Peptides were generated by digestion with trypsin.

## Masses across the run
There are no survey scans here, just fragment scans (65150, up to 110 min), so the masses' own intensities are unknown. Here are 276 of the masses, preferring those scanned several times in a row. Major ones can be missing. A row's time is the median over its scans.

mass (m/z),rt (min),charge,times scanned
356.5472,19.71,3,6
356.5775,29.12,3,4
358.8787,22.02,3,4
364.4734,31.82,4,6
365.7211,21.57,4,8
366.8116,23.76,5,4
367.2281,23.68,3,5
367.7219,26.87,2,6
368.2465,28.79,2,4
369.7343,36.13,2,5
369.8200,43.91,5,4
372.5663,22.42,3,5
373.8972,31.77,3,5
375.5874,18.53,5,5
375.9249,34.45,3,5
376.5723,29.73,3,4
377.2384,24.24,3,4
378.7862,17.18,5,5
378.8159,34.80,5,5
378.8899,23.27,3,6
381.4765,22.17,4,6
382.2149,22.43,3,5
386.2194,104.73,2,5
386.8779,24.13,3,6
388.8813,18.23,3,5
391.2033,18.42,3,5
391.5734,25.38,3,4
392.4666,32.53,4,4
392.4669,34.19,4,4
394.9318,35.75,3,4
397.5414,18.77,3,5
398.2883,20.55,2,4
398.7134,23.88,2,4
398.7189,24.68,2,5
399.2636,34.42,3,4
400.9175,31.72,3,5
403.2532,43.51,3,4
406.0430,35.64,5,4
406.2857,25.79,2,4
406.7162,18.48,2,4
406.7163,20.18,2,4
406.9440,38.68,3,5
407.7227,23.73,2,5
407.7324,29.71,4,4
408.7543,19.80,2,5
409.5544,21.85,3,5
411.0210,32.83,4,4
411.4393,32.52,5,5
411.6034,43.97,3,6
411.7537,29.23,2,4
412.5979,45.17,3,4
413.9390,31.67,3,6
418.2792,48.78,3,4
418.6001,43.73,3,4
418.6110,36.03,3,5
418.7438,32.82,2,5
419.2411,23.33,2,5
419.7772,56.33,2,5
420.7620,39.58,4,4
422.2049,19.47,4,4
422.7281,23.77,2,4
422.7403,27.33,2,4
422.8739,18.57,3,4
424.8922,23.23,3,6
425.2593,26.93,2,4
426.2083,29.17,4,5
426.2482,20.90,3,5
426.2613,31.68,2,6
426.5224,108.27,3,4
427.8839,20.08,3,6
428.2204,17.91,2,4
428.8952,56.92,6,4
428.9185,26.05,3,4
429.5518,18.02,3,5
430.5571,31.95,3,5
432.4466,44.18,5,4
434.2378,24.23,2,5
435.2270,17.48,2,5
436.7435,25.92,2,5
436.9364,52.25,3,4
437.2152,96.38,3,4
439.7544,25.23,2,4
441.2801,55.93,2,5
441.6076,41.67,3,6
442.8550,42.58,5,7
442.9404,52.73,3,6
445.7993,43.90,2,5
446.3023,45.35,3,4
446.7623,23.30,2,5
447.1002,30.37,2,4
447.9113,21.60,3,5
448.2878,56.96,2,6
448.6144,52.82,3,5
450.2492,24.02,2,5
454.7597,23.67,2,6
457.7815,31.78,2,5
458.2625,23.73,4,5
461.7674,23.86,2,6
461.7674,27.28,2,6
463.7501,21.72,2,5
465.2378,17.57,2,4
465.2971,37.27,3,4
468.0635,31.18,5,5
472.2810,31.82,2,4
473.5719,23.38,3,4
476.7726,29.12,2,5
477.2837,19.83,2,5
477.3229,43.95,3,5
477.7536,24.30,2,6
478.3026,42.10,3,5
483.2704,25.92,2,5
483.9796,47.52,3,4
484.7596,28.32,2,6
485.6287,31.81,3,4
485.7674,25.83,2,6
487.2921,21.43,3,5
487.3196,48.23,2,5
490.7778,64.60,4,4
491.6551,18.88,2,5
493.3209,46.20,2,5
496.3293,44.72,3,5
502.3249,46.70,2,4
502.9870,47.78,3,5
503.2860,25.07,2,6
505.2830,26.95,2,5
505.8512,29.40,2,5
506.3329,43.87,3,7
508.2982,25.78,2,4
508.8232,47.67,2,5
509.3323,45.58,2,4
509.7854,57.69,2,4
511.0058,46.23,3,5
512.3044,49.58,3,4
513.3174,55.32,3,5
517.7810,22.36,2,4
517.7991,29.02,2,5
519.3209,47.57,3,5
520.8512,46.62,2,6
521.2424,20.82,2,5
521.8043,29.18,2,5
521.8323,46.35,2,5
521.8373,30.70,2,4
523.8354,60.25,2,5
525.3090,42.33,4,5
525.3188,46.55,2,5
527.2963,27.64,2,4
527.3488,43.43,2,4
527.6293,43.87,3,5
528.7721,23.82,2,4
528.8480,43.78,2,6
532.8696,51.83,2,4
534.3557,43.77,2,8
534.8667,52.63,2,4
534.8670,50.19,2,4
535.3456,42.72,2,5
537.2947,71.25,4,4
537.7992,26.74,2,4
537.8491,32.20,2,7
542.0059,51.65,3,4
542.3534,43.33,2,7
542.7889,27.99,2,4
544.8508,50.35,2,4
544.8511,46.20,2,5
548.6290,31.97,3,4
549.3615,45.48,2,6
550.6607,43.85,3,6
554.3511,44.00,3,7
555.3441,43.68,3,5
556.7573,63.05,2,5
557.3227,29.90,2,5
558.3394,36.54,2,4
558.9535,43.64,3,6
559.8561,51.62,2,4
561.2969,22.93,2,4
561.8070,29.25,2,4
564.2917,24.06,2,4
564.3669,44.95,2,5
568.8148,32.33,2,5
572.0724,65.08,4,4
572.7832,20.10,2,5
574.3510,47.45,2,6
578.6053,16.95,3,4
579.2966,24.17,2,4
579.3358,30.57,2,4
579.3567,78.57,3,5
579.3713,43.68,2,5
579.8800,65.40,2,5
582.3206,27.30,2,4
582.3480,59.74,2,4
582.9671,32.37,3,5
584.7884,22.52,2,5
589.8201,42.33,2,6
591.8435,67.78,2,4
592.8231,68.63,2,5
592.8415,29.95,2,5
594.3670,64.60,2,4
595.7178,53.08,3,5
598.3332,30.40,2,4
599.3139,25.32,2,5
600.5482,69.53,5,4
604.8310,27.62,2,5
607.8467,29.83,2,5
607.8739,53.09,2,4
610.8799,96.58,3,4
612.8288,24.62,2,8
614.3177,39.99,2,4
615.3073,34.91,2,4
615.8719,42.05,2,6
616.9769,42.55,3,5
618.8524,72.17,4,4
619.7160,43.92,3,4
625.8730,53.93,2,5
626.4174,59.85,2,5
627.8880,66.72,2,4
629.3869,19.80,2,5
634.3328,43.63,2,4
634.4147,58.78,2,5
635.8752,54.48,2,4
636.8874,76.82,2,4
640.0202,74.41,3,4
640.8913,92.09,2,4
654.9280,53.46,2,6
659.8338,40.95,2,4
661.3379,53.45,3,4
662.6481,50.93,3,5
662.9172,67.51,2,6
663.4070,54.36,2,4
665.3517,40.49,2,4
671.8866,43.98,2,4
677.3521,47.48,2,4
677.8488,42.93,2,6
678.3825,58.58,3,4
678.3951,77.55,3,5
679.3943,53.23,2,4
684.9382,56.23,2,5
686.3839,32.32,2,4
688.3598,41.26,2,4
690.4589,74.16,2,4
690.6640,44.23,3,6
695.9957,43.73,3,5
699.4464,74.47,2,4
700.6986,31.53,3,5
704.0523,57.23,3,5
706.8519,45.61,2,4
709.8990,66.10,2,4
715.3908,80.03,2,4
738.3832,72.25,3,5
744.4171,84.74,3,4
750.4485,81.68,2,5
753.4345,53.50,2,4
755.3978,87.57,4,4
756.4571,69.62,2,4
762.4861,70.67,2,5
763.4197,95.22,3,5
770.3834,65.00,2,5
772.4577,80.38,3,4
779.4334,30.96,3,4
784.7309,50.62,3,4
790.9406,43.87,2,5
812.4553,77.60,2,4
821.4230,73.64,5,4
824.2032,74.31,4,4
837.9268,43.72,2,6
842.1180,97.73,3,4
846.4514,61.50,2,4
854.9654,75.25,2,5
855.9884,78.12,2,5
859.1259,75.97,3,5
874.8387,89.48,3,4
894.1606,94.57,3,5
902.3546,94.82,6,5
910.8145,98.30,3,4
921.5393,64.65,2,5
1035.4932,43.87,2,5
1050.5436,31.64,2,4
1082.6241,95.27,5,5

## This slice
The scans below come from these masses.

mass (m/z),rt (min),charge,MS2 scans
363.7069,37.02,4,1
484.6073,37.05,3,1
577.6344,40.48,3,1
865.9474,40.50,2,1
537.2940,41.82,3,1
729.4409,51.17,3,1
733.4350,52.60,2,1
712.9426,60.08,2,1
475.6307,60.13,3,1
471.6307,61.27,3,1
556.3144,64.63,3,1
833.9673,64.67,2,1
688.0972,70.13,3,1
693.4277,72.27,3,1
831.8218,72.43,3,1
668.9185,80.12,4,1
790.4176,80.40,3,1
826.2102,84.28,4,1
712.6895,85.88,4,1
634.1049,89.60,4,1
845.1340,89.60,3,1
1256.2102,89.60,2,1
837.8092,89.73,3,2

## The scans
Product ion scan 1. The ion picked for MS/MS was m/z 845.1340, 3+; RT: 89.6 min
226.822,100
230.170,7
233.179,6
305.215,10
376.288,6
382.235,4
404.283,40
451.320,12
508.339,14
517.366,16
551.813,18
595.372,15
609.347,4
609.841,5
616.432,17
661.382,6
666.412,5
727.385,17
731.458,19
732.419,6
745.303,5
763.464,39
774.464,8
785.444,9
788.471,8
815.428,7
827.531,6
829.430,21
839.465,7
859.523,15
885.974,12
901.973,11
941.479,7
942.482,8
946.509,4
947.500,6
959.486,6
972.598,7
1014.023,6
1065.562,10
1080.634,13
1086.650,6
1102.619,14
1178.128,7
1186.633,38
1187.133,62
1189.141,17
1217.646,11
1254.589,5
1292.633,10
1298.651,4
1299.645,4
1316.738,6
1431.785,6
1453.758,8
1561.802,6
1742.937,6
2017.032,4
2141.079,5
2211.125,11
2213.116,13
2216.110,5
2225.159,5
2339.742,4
Fragment assignments: 451.32 is y1 +K(tmtpro), 508.34 is y2 +G, 595.37 is y3 +S, 666.41 is y4 +A, 763.46 is y5 +P, 382.24 is y5^2, 1080.63 is y8 +GFL, 1217.65 is y9 +D(na), 1561.80 is y12 +NMV, 901.97 is y14^2 +QI, 959.49 is y15^2 +D, 2017.03 is y16 +V, 1065.56 is y17^2 +I, 404.28 is b1 +(tmtpro)-V, 517.37 is b2 +I, 616.43 is b3 +V, 731.46 is b4 +D, 859.52 is b5 +Q, 972.60 is b6 +I, 1086.65 is b7 +N, 1453.76 is b10 +MVD(na), 829.43 is y13-NH3^2, 376.29 is a1, 839.47 is precursor-NH3^3, 305.22 is tag ion
Rank 1: (tmtpro)-VIVDQINMVDGFLPASGK(tmtpro) with a sodium ion in place of a proton (+21.982 Da); the site is not settled (90%)

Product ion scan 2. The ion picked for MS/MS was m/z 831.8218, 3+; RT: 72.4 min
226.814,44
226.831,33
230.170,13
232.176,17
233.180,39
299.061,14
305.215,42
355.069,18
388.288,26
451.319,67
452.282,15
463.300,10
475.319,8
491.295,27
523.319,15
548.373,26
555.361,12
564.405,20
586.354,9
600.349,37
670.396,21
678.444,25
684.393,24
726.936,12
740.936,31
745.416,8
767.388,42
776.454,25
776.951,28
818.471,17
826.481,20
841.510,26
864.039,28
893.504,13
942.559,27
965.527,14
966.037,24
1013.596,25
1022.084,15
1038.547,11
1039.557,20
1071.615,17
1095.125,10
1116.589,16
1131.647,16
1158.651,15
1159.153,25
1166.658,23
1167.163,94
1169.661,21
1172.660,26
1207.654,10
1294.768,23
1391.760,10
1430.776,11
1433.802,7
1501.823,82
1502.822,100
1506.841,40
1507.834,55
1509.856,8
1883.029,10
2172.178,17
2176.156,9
Fragment assignments: 451.32 is y1 +K(tmtpro), 564.41 is y2 +L, 678.44 is y3 +N, 841.51 is y4 +Y, 942.56 is y5 +T, 1013.60 is y6 +A, 1294.77 is y9 +PAL, 864.04 is y10^2 +K(tmtpro), 452.28 is b1 +(tmtpro)-F, 523.32 is b2 +A, 767.39 is b4 +ED, 600.35 is b5^2 +K(tmtpro), 684.39 is b7^2 +PA, 740.94 is b8^2 +L, 776.45 is b9^2 +A, 965.53 is b12^2 +TYN, 818.47 is b10-NH3^2, 305.22 is tag ion, 776.95 is b9^2 13C, 966.04 is b12^2 13C
Rank 1: (tmtpro)-FAEDK(tmtpro)PALATYNLK(tmtpro) (99%)

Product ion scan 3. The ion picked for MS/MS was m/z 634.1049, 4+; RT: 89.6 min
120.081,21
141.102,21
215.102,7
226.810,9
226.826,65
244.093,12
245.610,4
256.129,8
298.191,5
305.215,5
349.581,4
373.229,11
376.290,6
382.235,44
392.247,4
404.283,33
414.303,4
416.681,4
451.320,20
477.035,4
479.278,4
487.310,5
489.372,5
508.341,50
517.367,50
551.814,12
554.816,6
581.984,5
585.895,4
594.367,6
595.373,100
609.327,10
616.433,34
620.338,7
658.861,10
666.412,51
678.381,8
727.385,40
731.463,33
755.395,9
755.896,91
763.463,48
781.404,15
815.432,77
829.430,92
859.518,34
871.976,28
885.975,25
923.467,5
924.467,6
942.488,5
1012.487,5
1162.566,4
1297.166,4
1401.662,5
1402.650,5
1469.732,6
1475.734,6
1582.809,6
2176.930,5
The same neutral mass as scan 1, in a different charge state and at about the same time. Shared peaks include that scan's b4, b5, y1, y2, y3, y4, y5 and y5^2.
Fragment assignments: 451.32 is y1 +K(tmtpro), 508.34 is y2 +G, 595.37 is y3 +S, 298.19 is y3^2, 666.41 is y4 +A, 763.46 is y5 +P, 382.24 is y5^2, 609.33 is y9^2, 658.86 is y10^2 +V, 781.40 is y12^2 +NM, 404.28 is b1 +(tmtpro)-V, 517.37 is b2 +I, 616.43 is b3 +V, 731.46 is b4 +D, 859.52 is b5 +Q, 373.23 is y5-H2O^2, 829.43 is y13-NH3^2, 376.29 is a1, 489.37 is a2, 215.10 is int. VD, 244.09 is int. DQ, 256.13 is int. PAS, 120.08 is F immonium, 305.22 is tag ion
Rank 1: (tmtpro)-VIVDQINMVDGFLPASGK(tmtpro) with a sodium ion in place of a proton (+21.982 Da); the site is not settled (90%)

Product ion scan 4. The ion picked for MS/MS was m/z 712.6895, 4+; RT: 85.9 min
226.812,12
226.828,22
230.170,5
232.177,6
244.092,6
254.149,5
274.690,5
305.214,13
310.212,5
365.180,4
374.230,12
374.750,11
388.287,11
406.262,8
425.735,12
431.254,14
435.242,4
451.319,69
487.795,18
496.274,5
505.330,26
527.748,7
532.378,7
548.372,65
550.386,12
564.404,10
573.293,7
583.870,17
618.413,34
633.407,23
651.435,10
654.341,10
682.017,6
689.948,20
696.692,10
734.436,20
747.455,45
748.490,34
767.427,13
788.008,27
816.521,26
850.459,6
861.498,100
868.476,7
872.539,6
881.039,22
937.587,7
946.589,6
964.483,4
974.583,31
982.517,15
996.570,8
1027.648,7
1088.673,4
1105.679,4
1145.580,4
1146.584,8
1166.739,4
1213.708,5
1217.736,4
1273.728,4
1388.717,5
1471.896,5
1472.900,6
Fragment assignments: 451.32 is y1 +K(tmtpro), 548.37 is y2 +P, 274.69 is y2^2, 734.44 is y4 +GE, 1166.74 is y5 +K(tmtpro), 583.87 is y5^2, 633.41 is y6^2 +V, 689.95 is y7^2 +I, 788.01 is y9^2 +PV, 816.52 is y10^2 +G, 881.04 is y11^2 +E, 937.59 is y12^2 +I, 406.26 is b1 +(tmtpro)-T, 505.33 is b2 +V, 618.41 is b3 +L, 747.46 is b4 +E, 861.50 is b5 +N, 974.58 is b6 +I, 1273.73 is b9 +IEG, 946.59 is a6, 244.09 is int. EN, 254.15 is int. GPV, 310.21 is int. PVI, 532.38 is int. VK(tmtpro), 305.21 is tag ion
Rank 1: (tmtpro)-TVLENIIEGPVIVK(tmtpro)GEPK(tmtpro) (99%)
Likely co-fragmented peptide: (tmtpro)-FDSITNYLEPSIK(tmtpro) (3+, m/z 712.40): 564.40 is y2, 651.44 is y3, 654.34 is b3, 748.49 is y4, 767.43 is b4, 868.48 is b5, 982.52 is b6, 1145.58 is b7

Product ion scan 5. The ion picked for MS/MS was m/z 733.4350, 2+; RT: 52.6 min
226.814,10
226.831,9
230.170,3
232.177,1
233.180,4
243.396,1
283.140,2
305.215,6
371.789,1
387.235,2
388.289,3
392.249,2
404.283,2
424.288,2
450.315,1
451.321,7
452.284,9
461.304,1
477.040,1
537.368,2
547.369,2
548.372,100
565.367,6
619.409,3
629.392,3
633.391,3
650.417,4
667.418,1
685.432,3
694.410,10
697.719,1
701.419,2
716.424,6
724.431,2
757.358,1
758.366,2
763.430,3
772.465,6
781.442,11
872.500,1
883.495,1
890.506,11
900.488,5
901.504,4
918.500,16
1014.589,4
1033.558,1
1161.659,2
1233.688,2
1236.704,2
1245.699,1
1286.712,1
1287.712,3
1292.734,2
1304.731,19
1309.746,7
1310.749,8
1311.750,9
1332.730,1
Fragment assignments: 451.32 is y1 +K(tmtpro), 548.37 is y2 +P, 685.43 is y3 +H, 772.47 is y4 +S, 901.50 is y5 +E, 1014.59 is y6 +L, 452.28 is b1 +(tmtpro)-F, 565.37 is b2 +L, 694.41 is b3 +E, 781.44 is b4 +S, 918.50 is b5 +H, 667.42 is y3-H2O, 883.50 is y5-H2O, 763.43 is b4-H2O, 900.49 is b5-H2O, 424.29 is a1, 537.37 is a2, 890.51 is a5, 724.43 is precursor-H2O^2, 305.22 is tag ion
Rank 1: (tmtpro)-FLESHPK(tmtpro) (99%)

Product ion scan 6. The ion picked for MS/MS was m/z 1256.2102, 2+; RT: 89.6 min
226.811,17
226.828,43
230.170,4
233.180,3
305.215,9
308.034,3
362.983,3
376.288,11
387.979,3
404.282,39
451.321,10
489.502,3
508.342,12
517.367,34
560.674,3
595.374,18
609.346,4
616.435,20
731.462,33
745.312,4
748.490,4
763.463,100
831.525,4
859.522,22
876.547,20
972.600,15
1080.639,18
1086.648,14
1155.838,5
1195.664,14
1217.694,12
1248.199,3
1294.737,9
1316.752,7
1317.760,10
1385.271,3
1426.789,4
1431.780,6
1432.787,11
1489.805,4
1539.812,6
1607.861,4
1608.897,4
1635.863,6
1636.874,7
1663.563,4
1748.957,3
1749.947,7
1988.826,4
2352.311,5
Against scan 1, the neutral mass is about 21.97 Da lighter. Shared peaks include scan 1's b5, b6, b7, y1, y2, y3, y5 and y8. Moved by the same mass: scan 1's b10 to 1431.78, y9 to 1195.66, y12 to 1539.81.
Fragment assignments: 451.32 is y1 +K(tmtpro), 508.34 is y2 +G, 595.37 is y3 +S, 763.46 is y5 +PA, 876.55 is y6 +L, 1080.64 is y8 +GF, 1195.66 is y9 +D, 1294.74 is y10 +V, 1539.81 is y12 +NM, 404.28 is b1 +(tmtpro)-V, 517.37 is b2 +I, 616.44 is b3 +V, 731.46 is b4 +D, 859.52 is b5 +Q, 972.60 is b6 +I, 1086.65 is b7 +N, 1217.69 is b8 +M, 1316.75 is b9 +V, 1431.78 is b10 +D, 1635.86 is b12 +GF, 1748.96 is b13 +L, 376.29 is a1, 831.53 is a5, 305.22 is tag ion, 1317.76 is b9 13C, 1636.87 is b12 13C, 1749.95 is b13 13C
Rank 1: (tmtpro)-VIVDQINMVDGFLPASGK(tmtpro) (99%)

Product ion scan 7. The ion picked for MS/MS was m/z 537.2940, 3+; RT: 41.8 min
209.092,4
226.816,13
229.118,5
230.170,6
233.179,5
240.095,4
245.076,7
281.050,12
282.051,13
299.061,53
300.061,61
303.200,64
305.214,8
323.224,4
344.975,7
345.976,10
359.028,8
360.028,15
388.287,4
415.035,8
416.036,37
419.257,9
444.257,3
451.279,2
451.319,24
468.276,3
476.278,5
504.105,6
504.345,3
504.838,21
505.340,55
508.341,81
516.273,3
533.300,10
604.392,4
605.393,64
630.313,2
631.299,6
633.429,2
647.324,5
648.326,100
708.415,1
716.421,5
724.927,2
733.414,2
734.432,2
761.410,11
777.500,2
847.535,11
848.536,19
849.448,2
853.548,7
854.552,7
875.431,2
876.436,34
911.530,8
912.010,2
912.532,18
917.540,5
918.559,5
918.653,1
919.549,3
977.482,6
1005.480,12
Fragment assignments: 451.32 is y1 +K(tmtpro), 508.34 is y2 +G, 605.39 is y3 +P, 303.20 is y3^2, 734.43 is y4 +E, 419.26 is b1 +(tmtpro)-N, 476.28 is b2 +G, 533.30 is b3 +G, 648.33 is b4 +D, 761.41 is b5 +I, 876.44 is b6 +D, 1005.48 is b7 +E, 716.42 is y4-H2O, 516.27 is b3-NH3, 630.31 is b4-H2O, 631.30 is b4-NH3, 733.41 is a5, 977.48 is a7, 229.12 is int. DI, 245.08 is int. DE, 305.21 is tag ion
Rank 1: (tmtpro)-NGGDIDEPGK(tmtpro) (99%)

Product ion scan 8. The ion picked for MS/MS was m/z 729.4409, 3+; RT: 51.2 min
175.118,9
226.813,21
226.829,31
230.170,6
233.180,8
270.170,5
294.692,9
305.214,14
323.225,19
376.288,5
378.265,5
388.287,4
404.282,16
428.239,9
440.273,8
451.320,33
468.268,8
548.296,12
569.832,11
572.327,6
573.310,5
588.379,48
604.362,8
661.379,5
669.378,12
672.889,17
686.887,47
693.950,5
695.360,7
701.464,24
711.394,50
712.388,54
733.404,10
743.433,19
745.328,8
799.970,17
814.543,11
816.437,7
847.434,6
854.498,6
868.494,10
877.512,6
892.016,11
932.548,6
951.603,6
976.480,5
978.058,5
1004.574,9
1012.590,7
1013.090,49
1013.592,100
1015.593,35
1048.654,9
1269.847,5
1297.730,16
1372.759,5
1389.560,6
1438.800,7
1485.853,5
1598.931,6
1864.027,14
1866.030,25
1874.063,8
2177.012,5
Fragment assignments: 451.32 is y1 +K(tmtpro), 588.38 is y2 +H, 294.69 is y2^2, 701.46 is y3 +L, 814.54 is y4 +I, 1372.76 is b9, 686.89 is b9^2, 1485.85 is b10 +I, 743.43 is b10^2, 1598.93 is b11 +L, 799.97 is b11^2, 868.49 is b12^2 +H, 305.21 is tag ion
Rank 1: NVMNRPDIK(tmtpro)ILHK(tmtpro) (55%)

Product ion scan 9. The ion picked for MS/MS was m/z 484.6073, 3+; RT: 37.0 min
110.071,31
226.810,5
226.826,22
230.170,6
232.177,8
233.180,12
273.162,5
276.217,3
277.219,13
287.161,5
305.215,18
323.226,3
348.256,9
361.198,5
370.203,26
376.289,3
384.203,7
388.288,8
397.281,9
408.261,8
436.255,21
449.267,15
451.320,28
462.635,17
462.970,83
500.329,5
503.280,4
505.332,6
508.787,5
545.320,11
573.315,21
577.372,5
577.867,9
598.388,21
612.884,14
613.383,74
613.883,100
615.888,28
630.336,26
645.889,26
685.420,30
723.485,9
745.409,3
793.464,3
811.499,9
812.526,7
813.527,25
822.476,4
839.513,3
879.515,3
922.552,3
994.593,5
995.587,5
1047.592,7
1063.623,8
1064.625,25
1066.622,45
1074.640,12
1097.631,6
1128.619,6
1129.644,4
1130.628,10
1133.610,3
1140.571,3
Fragment assignments: 451.32 is y1 +K(tmtpro), 598.39 is y2 +F, 685.42 is y3 +S, 822.48 is y4 +H, 508.79 is y6^2 +HG, 436.26 is b1 +(tmtpro)-M, 573.32 is b2 +H, 287.16 is b2^2, 630.34 is b3 +G, 384.20 is b4^2 +H, 408.26 is a1, 545.32 is a2, 110.07 is H immonium, 305.22 is tag ion
Rank 1: (tmtpro)-MHGHSFK(tmtpro) (99%)

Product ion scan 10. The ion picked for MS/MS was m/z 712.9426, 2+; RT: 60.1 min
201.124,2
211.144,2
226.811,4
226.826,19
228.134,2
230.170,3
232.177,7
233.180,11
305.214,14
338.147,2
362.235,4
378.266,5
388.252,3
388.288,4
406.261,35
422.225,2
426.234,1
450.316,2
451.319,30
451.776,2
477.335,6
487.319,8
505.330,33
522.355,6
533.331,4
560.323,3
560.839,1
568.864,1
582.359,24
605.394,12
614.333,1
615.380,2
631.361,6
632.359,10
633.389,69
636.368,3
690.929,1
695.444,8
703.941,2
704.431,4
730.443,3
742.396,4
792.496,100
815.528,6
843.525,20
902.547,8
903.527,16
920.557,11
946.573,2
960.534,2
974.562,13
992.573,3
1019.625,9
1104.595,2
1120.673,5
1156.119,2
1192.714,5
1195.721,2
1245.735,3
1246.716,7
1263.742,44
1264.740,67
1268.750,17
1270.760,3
Fragment assignments: 451.32 is y1 +K(tmtpro), 582.36 is y2 +M, 695.44 is y3 +L, 792.50 is y4 +P, 920.56 is y5 +Q, 1019.63 is y6 +V, 406.26 is b1 +(tmtpro)-T, 505.33 is b2 +V, 633.39 is b3 +Q, 730.44 is b4 +P, 843.53 is b5 +L, 974.56 is b6 +M, 903.53 is y5-NH3, 487.32 is b2-H2O, 615.38 is b3-H2O, 378.27 is a1, 477.34 is a2, 605.39 is a3, 815.53 is a5, 946.57 is a6, 703.94 is precursor-H2O^2, 704.43 is precursor-NH3^2, 211.14 is int. PL, 228.13 is int. VQ, 305.21 is tag ion
Rank 1: (tmtpro)-TVQPLMK(tmtpro) (99%)

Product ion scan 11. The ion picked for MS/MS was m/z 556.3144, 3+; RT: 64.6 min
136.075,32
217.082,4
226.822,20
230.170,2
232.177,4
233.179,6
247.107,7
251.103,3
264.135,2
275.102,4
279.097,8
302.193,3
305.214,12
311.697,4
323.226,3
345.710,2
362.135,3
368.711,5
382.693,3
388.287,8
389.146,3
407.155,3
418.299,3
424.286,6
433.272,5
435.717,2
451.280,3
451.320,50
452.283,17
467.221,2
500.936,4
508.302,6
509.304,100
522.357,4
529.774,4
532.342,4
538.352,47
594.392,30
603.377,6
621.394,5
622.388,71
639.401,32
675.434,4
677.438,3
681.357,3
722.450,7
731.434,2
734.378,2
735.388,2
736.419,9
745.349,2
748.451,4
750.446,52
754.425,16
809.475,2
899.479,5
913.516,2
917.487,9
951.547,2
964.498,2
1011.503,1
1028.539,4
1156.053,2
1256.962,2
Fragment assignments: 451.32 is y1 +K(tmtpro), 538.35 is y2 +S, 639.40 is y3 +T, 754.43 is y4 +D, 917.49 is y5 +Y, 452.28 is b1 +(tmtpro)-F, 509.30 is b2 +G, 622.39 is b3 +I, 750.45 is b4 +Q, 913.52 is b5 +Y, 1028.54 is b6 +D, 621.39 is y3-H2O, 736.42 is y4-H2O, 368.71 is y4-H2O^2, 899.48 is y5-H2O, 1011.50 is b6-NH3, 424.29 is a1, 594.39 is a3, 722.45 is a4, 217.08 is int. DT, 251.10 is int. YD-CO, 279.10 is int. YD, 407.16 is int. QYD, 136.08 is Y immonium, 305.21 is tag ion
Rank 1: (tmtpro)-FGIQYDTSK(tmtpro) (99%)

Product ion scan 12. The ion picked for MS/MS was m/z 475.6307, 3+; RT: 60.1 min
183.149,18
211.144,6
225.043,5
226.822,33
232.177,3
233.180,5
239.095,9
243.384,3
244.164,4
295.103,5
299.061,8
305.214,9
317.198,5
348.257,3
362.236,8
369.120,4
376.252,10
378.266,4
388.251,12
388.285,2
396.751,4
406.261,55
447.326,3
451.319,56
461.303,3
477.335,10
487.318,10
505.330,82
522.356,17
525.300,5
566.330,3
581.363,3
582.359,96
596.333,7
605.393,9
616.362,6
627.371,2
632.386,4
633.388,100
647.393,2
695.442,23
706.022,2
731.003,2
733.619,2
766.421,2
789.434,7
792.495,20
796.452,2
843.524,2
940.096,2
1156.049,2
Same neutral mass as scan 10, in a different charge state and at about the same time. The peaks in common include that scan's b1, b2, b3, b5, y1, y2, y3 and y4.
Fragment assignments: 451.32 is y1 +K(tmtpro), 582.36 is y2 +M, 695.44 is y3 +L, 792.50 is y4 +P, 396.75 is y4^2, 406.26 is b1 +(tmtpro)-T, 505.33 is b2 +V, 633.39 is b3 +Q, 843.52 is b5 +PL, 487.32 is b2-H2O, 616.36 is b3-NH3, 378.27 is a1, 477.34 is a2, 605.39 is a3, 183.15 is int. PL-CO, 211.14 is int. PL, 305.21 is tag ion
Rank 1: (tmtpro)-TVQPLMK(tmtpro) (99%)

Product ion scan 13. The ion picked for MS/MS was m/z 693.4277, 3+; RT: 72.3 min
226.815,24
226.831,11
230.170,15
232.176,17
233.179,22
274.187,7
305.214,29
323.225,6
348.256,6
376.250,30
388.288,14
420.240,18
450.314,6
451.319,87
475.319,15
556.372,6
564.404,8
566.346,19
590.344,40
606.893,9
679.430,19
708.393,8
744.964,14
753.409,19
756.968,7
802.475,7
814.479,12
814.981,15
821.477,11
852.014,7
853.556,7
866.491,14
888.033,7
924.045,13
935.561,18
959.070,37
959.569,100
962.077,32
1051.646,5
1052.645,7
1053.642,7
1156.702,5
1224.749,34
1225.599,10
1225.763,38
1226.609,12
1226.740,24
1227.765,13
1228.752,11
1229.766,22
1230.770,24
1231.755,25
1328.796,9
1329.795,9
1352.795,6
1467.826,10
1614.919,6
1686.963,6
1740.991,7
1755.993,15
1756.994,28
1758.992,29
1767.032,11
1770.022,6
Fragment assignments: 451.32 is y1 +K(tmtpro), 566.35 is y2 +D, 679.43 is y3 +L, 556.37 is y4^2 +K(tmtpro), 606.89 is y5^2 +T, 744.96 is y7^2 +YI, 802.48 is y8^2 +D, 852.01 is y9^2 +V, 376.25 is b1 +(tmtpro)-A, 475.32 is b2 +V, 590.34 is b3 +D, 753.41 is b4 +Y, 866.49 is b5 +I, 756.97 is b8^2 +TK(tmtpro)L, 814.48 is b9^2 +D, 348.26 is a1, 305.21 is tag ion, 814.98 is b9^2 13C
Rank 1: (tmtpro)-AVDYITK(tmtpro)LDK(tmtpro) (99%)

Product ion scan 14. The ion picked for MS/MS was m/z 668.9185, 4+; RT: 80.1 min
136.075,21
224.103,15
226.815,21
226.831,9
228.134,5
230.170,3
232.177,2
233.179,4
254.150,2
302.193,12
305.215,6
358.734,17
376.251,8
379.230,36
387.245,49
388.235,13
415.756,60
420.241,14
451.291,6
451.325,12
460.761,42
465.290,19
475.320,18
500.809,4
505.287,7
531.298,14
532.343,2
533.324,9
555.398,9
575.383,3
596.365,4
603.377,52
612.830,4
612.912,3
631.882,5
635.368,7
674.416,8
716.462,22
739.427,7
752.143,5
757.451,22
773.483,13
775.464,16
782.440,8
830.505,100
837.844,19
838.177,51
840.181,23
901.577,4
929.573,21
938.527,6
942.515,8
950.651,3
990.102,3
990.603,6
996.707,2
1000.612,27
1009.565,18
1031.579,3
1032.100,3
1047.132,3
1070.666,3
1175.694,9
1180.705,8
Fragment assignments: 451.33 is y1 +K(tmtpro), 996.71 is y3 +IK(tmtpro), 555.40 is y4^2 +I, 612.91 is y5^2 +D, 1070.67 is y10^2, 420.24 is b1 +(tmtpro)-D, 533.32 is b2 +I, 596.37 is b5^2 +PK(tmtpro)E, 631.88 is b6^2 +A, 782.44 is b8^2 +WD, 305.22 is tag ion
Rank 1: (tmtpro)-DIPK(tmtpro)EAWDIIK(tmtpro)K(tmtpro) (90%)

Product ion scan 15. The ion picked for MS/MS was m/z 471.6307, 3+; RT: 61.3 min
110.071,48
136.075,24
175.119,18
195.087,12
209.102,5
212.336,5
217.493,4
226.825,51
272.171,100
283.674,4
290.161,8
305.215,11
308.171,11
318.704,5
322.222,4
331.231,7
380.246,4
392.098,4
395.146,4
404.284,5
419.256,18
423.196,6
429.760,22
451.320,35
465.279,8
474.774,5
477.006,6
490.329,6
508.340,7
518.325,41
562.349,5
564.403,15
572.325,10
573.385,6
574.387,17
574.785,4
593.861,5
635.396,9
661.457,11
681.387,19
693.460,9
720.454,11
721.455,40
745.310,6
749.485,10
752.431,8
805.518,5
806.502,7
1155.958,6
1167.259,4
Fragment assignments: 451.32 is y1 +K(tmtpro), 564.40 is y2 +L, 661.46 is y3 +P, 331.23 is y3^2, 419.26 is b1 +(tmtpro)-N, 518.33 is b2 +V, 681.39 is b3 +Y, 752.43 is b4 +A, 490.33 is a2, 136.08 is Y immonium, 305.22 is tag ion
Rank 1: (tmtpro)-NVYAPLK(tmtpro) (99%)

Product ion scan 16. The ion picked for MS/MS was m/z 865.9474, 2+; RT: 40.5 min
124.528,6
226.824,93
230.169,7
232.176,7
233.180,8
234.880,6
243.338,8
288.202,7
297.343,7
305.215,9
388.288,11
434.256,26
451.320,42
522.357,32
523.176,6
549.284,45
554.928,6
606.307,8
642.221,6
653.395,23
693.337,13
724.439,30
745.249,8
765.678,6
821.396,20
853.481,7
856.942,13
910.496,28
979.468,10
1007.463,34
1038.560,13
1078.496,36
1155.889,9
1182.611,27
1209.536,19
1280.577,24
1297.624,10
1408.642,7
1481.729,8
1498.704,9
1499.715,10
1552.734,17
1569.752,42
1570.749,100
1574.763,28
Fragment assignments: 451.32 is y1 +K(tmtpro), 522.36 is y2 +A, 653.40 is y3 +M, 724.44 is y4 +A, 853.48 is y5 +E, 910.50 is y6 +G, 1038.56 is y7 +Q, 1182.61 is y9 +GS, 1297.62 is y10 +D, 434.26 is b1 +(tmtpro)-E, 549.28 is b2 +D, 606.31 is b3 +G, 693.34 is b4 +S, 821.40 is b5 +Q, 1007.46 is b7 +GE, 1078.50 is b8 +A, 1209.54 is b9 +M, 1280.58 is b10 +A, 979.47 is a7, 856.94 is precursor-H2O^2, 305.22 is tag ion
Rank 1: (tmtpro)-EDGSQGEAMAK(tmtpro) (99%)

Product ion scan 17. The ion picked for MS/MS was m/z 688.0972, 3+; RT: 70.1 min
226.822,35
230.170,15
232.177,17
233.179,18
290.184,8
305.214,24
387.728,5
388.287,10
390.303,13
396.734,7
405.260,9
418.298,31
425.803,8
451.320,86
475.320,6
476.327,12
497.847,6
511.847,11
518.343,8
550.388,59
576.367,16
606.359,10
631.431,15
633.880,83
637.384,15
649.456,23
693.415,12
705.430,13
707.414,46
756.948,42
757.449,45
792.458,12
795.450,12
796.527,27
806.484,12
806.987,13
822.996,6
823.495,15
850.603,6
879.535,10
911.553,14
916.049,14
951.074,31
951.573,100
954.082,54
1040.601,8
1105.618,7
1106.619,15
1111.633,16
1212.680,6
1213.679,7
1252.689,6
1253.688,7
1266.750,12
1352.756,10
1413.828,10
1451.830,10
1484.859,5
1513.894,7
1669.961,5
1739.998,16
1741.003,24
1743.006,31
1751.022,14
Fragment assignments: 451.32 is y1 +K(tmtpro), 550.39 is y2 +V, 649.46 is y3 +V, 796.53 is y4 +F, 911.55 is y5 +D, 1040.60 is y6 +E, 1111.63 is y7 +A, 1212.68 is y8 +T, 823.00 is y9^2 +K(tmtpro), 418.30 is b1 +(tmtpro)-I, 850.60 is b2 +K(tmtpro), 425.80 is b2^2, 476.33 is b3^2 +T, 511.85 is b4^2 +A, 576.37 is b5^2 +E, 1266.75 is b6 +D, 633.88 is b6^2, 1413.83 is b7 +F, 707.41 is b7^2, 756.95 is b8^2 +V, 806.48 is b9^2 +V, 390.30 is a1, 305.21 is tag ion, 757.45 is b8^2 13C, 806.99 is b9^2 13C, 1213.68 is y8 13C
Rank 1: (tmtpro)-IK(tmtpro)TAEDFVVK(tmtpro) (99%)
Likely co-fragmented peptide: (tmtpro)-VAMVSMTGSVSAGEK(tmtpro) (3+, m/z 688.04): 475.32 is b2, 606.36 is b3, 637.38 is y3, 705.43 is b4, 792.46 is b5, 795.45 is y5

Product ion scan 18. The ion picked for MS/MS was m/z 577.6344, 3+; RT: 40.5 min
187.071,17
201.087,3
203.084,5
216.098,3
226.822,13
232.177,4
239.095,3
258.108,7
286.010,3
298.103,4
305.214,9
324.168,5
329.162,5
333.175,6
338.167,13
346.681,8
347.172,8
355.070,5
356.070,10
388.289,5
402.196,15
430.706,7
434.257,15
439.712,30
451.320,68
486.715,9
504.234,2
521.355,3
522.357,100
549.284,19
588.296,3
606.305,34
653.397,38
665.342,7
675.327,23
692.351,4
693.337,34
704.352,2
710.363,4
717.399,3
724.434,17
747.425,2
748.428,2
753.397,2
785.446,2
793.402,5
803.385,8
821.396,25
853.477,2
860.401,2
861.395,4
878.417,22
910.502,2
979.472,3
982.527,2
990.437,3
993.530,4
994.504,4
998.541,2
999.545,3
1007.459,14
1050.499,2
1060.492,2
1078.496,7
The same neutral mass as scan 16, in a different charge state and at about the same time. Recurring here: that scan's b7, b8, y1, y2, y3, y4, y5 and y6.
Fragment assignments: 451.32 is y1 +K(tmtpro), 522.36 is y2 +A, 653.40 is y3 +M, 724.43 is y4 +A, 853.48 is y5 +E, 910.50 is y6 +G, 434.26 is b1 +(tmtpro)-E, 549.28 is b2 +D, 606.31 is b3 +G, 693.34 is b4 +S, 821.40 is b5 +Q, 878.42 is b6 +G, 1007.46 is b7 +E, 1078.50 is b8 +A, 588.30 is b3-H2O, 675.33 is b4-H2O, 803.39 is b5-H2O, 860.40 is b6-H2O, 861.40 is b6-NH3, 990.44 is b7-NH3, 1060.49 is b8-H2O, 665.34 is a4, 793.40 is a5, 1050.50 is a8, 187.07 is int. GE, 201.09 is int. EA, 203.08 is int. AM, 216.10 is int. SQ, 258.11 is int. GEA, 305.21 is tag ion
Rank 1: (tmtpro)-EDGSQGEAMAK(tmtpro) (99%)

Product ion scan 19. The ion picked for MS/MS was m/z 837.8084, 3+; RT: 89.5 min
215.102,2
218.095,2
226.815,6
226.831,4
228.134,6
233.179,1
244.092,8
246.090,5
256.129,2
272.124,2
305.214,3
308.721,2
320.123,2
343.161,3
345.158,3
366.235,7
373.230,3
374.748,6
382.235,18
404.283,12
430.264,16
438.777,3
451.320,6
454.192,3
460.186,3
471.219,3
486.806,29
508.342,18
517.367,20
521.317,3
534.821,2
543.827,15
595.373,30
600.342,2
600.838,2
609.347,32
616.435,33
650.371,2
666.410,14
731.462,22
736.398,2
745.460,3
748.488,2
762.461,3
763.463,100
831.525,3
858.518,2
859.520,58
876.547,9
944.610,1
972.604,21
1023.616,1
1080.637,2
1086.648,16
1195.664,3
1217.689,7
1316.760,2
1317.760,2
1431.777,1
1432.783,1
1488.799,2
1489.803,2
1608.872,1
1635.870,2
Same neutral mass as scan 6, at another charge and at about the same time. Shared peaks include that scan's b12, y1, y2, y3, y5, y6, y8 and y9.
Fragment assignments: 451.32 is y1 +K(tmtpro), 508.34 is y2 +G, 595.37 is y3 +S, 666.41 is y4 +A, 763.46 is y5 +P, 382.24 is y5^2, 876.55 is y6 +L, 438.78 is y6^2, 1023.62 is y7 +F, 1080.64 is y8 +G, 1195.66 is y9 +D, 404.28 is b1 +(tmtpro)-V, 517.37 is b2 +I, 616.44 is b3 +V, 731.46 is b4 +D, 859.52 is b5 +Q, 972.60 is b6 +I, 1086.65 is b7 +N, 1217.69 is b8 +M, 1316.76 is b9 +V, 1431.78 is b10 +D, 1488.80 is b11 +G, 1635.87 is b12 +F, 745.46 is y5-H2O, 373.23 is y5-H2O^2, 430.26 is y6-NH3^2, 831.53 is a5, 944.61 is a6, 215.10 is int. VD, 218.10 is int. NM-CO, 228.13 is int. IN, 244.09 is int. DQ, 246.09 is int. NM, 256.13 is int. PAS, 272.12 is int. VDG, 320.12 is int. DGF, 343.16 is int. VDQ, 345.16 is int. NMV, 460.19 is int. NMVD, 471.22 is int. DQIN, 305.21 is tag ion, 1317.76 is b9 13C, 1432.78 is b10 13C, 1489.80 is b11 13C
Rank 1: (tmtpro)-VIVDQINMVDGFLPASGK(tmtpro) (99%)

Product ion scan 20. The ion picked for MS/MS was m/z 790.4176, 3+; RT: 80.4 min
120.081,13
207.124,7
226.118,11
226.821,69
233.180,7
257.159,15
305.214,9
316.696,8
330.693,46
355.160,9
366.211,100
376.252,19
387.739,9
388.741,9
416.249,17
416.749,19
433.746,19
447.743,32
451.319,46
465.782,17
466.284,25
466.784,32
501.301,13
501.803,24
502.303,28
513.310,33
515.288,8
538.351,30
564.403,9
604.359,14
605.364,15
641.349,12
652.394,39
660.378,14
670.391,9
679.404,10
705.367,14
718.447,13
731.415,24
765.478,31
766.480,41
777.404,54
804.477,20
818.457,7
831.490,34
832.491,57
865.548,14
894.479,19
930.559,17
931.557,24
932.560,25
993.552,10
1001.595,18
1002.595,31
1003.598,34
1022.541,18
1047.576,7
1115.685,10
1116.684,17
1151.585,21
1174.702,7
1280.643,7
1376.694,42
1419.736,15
Fragment assignments: 705.37 is y6, 818.46 is y7 +I, 1022.54 is y9 +GF, 1151.59 is y10 +E, 1376.69 is y12 +PQ, 376.25 is b1 +(tmtpro)-A, 513.31 is b2 +H, 257.16 is b2^2, 660.38 is b3 +F, 330.69 is b3^2, 731.42 is b4 +A, 366.21 is b4^2, 894.48 is b5 +Y, 447.74 is b5^2, 993.55 is b6 +V, 355.16 is int. PQE, 120.08 is F immonium, 305.21 is tag ion
Rank 1: (tmtpro)-AHFAYVPQEGFIMNATLR (99%)

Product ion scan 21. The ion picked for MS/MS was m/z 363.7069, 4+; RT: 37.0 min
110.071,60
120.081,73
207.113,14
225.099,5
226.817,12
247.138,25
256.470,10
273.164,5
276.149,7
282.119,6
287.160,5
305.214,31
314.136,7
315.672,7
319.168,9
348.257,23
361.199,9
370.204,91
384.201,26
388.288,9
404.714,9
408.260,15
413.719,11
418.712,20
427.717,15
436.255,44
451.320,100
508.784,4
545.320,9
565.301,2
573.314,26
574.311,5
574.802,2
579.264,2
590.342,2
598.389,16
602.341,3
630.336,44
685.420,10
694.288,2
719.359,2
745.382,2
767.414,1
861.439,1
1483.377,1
Same neutral mass as scan 9, in a different charge state and at about the same time. The peaks in common include that scan's b2, b2^2, b3, b4^2, y1, y2, y3 and y6^2.
Fragment assignments: 451.32 is y1 +K(tmtpro), 598.39 is y2 +F, 685.42 is y3 +S, 508.78 is y6^2 +HGH, 436.26 is b1 +(tmtpro)-M, 573.31 is b2 +H, 287.16 is b2^2, 630.34 is b3 +G, 315.67 is b3^2, 384.20 is b4^2 +H, 256.47 is b4^3, 427.72 is b5^2 +S, 418.71 is b5-H2O^2, 408.26 is a1, 545.32 is a2, 602.34 is a3, 225.10 is int. HS, 282.12 is int. GHS, 110.07 is H immonium, 120.08 is F immonium, 305.21 is tag ion
Rank 1: (tmtpro)-MHGHSFK(tmtpro) (99%)

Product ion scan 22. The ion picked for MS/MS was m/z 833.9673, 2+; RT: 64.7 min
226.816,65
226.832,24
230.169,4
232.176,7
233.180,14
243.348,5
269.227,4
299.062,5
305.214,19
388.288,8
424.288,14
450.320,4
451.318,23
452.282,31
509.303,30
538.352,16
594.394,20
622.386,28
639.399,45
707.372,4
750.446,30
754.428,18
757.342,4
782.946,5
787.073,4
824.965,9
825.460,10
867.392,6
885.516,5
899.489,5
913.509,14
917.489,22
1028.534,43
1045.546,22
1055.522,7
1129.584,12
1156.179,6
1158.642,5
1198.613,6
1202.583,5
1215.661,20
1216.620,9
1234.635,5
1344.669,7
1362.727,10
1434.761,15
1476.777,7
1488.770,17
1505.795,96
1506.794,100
The same neutral mass as scan 11, in a different charge state and at about the same time. The peaks in common include that scan's b4, b5, b6, y1, y2, y3, y4 and y5.
Fragment assignments: 451.32 is y1 +K(tmtpro), 538.35 is y2 +S, 639.40 is y3 +T, 754.43 is y4 +D, 917.49 is y5 +Y, 1045.55 is y6 +Q, 1158.64 is y7 +I, 1215.66 is y8 +G, 452.28 is b1 +(tmtpro)-F, 509.30 is b2 +G, 622.39 is b3 +I, 750.45 is b4 +Q, 913.51 is b5 +Y, 1028.53 is b6 +D, 1129.58 is b7 +T, 1216.62 is b8 +S, 1198.61 is b8-H2O, 424.29 is a1, 594.39 is a3, 885.52 is a5, 824.97 is precursor-H2O^2, 825.46 is precursor-NH3^2, 305.21 is tag ion
Rank 1: (tmtpro)-FGIQYDTSK(tmtpro) (99%)

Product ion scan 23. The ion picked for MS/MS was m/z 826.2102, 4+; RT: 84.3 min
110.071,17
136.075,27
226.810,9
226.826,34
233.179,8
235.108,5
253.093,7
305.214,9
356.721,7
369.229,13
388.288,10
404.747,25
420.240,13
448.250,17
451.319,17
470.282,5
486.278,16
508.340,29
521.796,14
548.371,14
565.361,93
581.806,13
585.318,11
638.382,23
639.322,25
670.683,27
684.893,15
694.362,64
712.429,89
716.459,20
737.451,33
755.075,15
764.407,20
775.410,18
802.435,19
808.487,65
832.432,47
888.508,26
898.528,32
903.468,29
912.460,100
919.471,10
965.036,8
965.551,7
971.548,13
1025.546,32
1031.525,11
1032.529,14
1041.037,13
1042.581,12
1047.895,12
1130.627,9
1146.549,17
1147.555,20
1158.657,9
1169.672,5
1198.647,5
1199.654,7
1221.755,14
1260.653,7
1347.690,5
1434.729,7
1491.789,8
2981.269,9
Fragment assignments: 451.32 is y1 +K(tmtpro), 508.34 is y2 +G, 565.36 is y3 +G, 712.43 is y4 +F, 356.72 is y4^2, 898.53 is y6 +SV, 1221.76 is y9 +PLL, 420.24 is b1 +(tmtpro)-D, 912.46 is b5, 1025.55 is b6 +I, 581.81 is b7^2 +H, 639.32 is b8^2 +D, 670.68 is b12^3, 1041.04 is b13^2 +A, 694.36 is b13^3, 764.41 is b15^3 +PL, 638.38 is y10-NH3^2, 1130.63 is y16-NH3^2, 1032.53 is b13-NH3^2, 253.09 is int. HD, 110.07 is H immonium, 136.08 is Y immonium, 305.21 is tag ion
Rank 1: (tmtpro)-DYTLDIHDENGK(tmtpro)APLLSVFGGK(tmtpro) (99%)
Likely co-fragmented peptide: (tmtpro)-YGIVAYASSLDQAGPMVSSVR (3+, m/z 825.77): 448.25 is y4, 737.45 is b4, 775.41 is y7, 808.49 is b5, 832.43 is y8, 903.47 is y9, 971.55 is b6, 1031.53 is y10, 1042.58 is b7, 1146.55 is y11

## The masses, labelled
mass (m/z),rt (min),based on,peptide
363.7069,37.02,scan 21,(tmtpro)-MHGHSFK(tmtpro)
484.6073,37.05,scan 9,(tmtpro)-MHGHSFK(tmtpro)
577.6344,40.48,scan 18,(tmtpro)-EDGSQGEAMAK(tmtpro)
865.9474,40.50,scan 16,(tmtpro)-EDGSQGEAMAK(tmtpro)
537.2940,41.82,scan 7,(tmtpro)-NGGDIDEPGK(tmtpro)
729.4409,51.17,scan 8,NVMNRPDIK(tmtpro)ILHK(tmtpro) (uncertain)
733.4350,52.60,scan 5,(tmtpro)-FLESHPK(tmtpro)
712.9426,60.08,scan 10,(tmtpro)-TVQPLMK(tmtpro)
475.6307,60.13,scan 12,(tmtpro)-TVQPLMK(tmtpro)
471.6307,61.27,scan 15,(tmtpro)-NVYAPLK(tmtpro)
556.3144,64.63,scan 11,(tmtpro)-FGIQYDTSK(tmtpro)
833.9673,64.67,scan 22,(tmtpro)-FGIQYDTSK(tmtpro)
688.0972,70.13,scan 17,(tmtpro)-IK(tmtpro)TAEDFVVK(tmtpro)
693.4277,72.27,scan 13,(tmtpro)-AVDYITK(tmtpro)LDK(tmtpro)
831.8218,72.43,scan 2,(tmtpro)-FAEDK(tmtpro)PALATYNLK(tmtpro)
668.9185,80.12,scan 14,(tmtpro)-DIPK(tmtpro)EAWDIIK(tmtpro)K(tmtpro)
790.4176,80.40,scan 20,(tmtpro)-AHFAYVPQEGFIMNATLR
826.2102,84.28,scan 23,(tmtpro)-DYTLDIHDENGK(tmtpro)APLLSVFGGK(tmtpro)
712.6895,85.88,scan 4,(tmtpro)-TVLENIIEGPVIVK(tmtpro)GEPK(tmtpro)
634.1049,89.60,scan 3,(tmtpro)-VIVDQINMVDGFLPASGK(tmtpro) + a sodium ion in place of a proton (+21.982 Da) (site open)
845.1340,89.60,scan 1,(tmtpro)-VIVDQINMVDGFLPASGK(tmtpro) + a sodium ion in place of a proton (+21.982 Da) (site open)
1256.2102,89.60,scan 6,(tmtpro)-VIVDQINMVDGFLPASGK(tmtpro)
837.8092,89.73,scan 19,(tmtpro)-VIVDQINMVDGFLPASGK(tmtpro)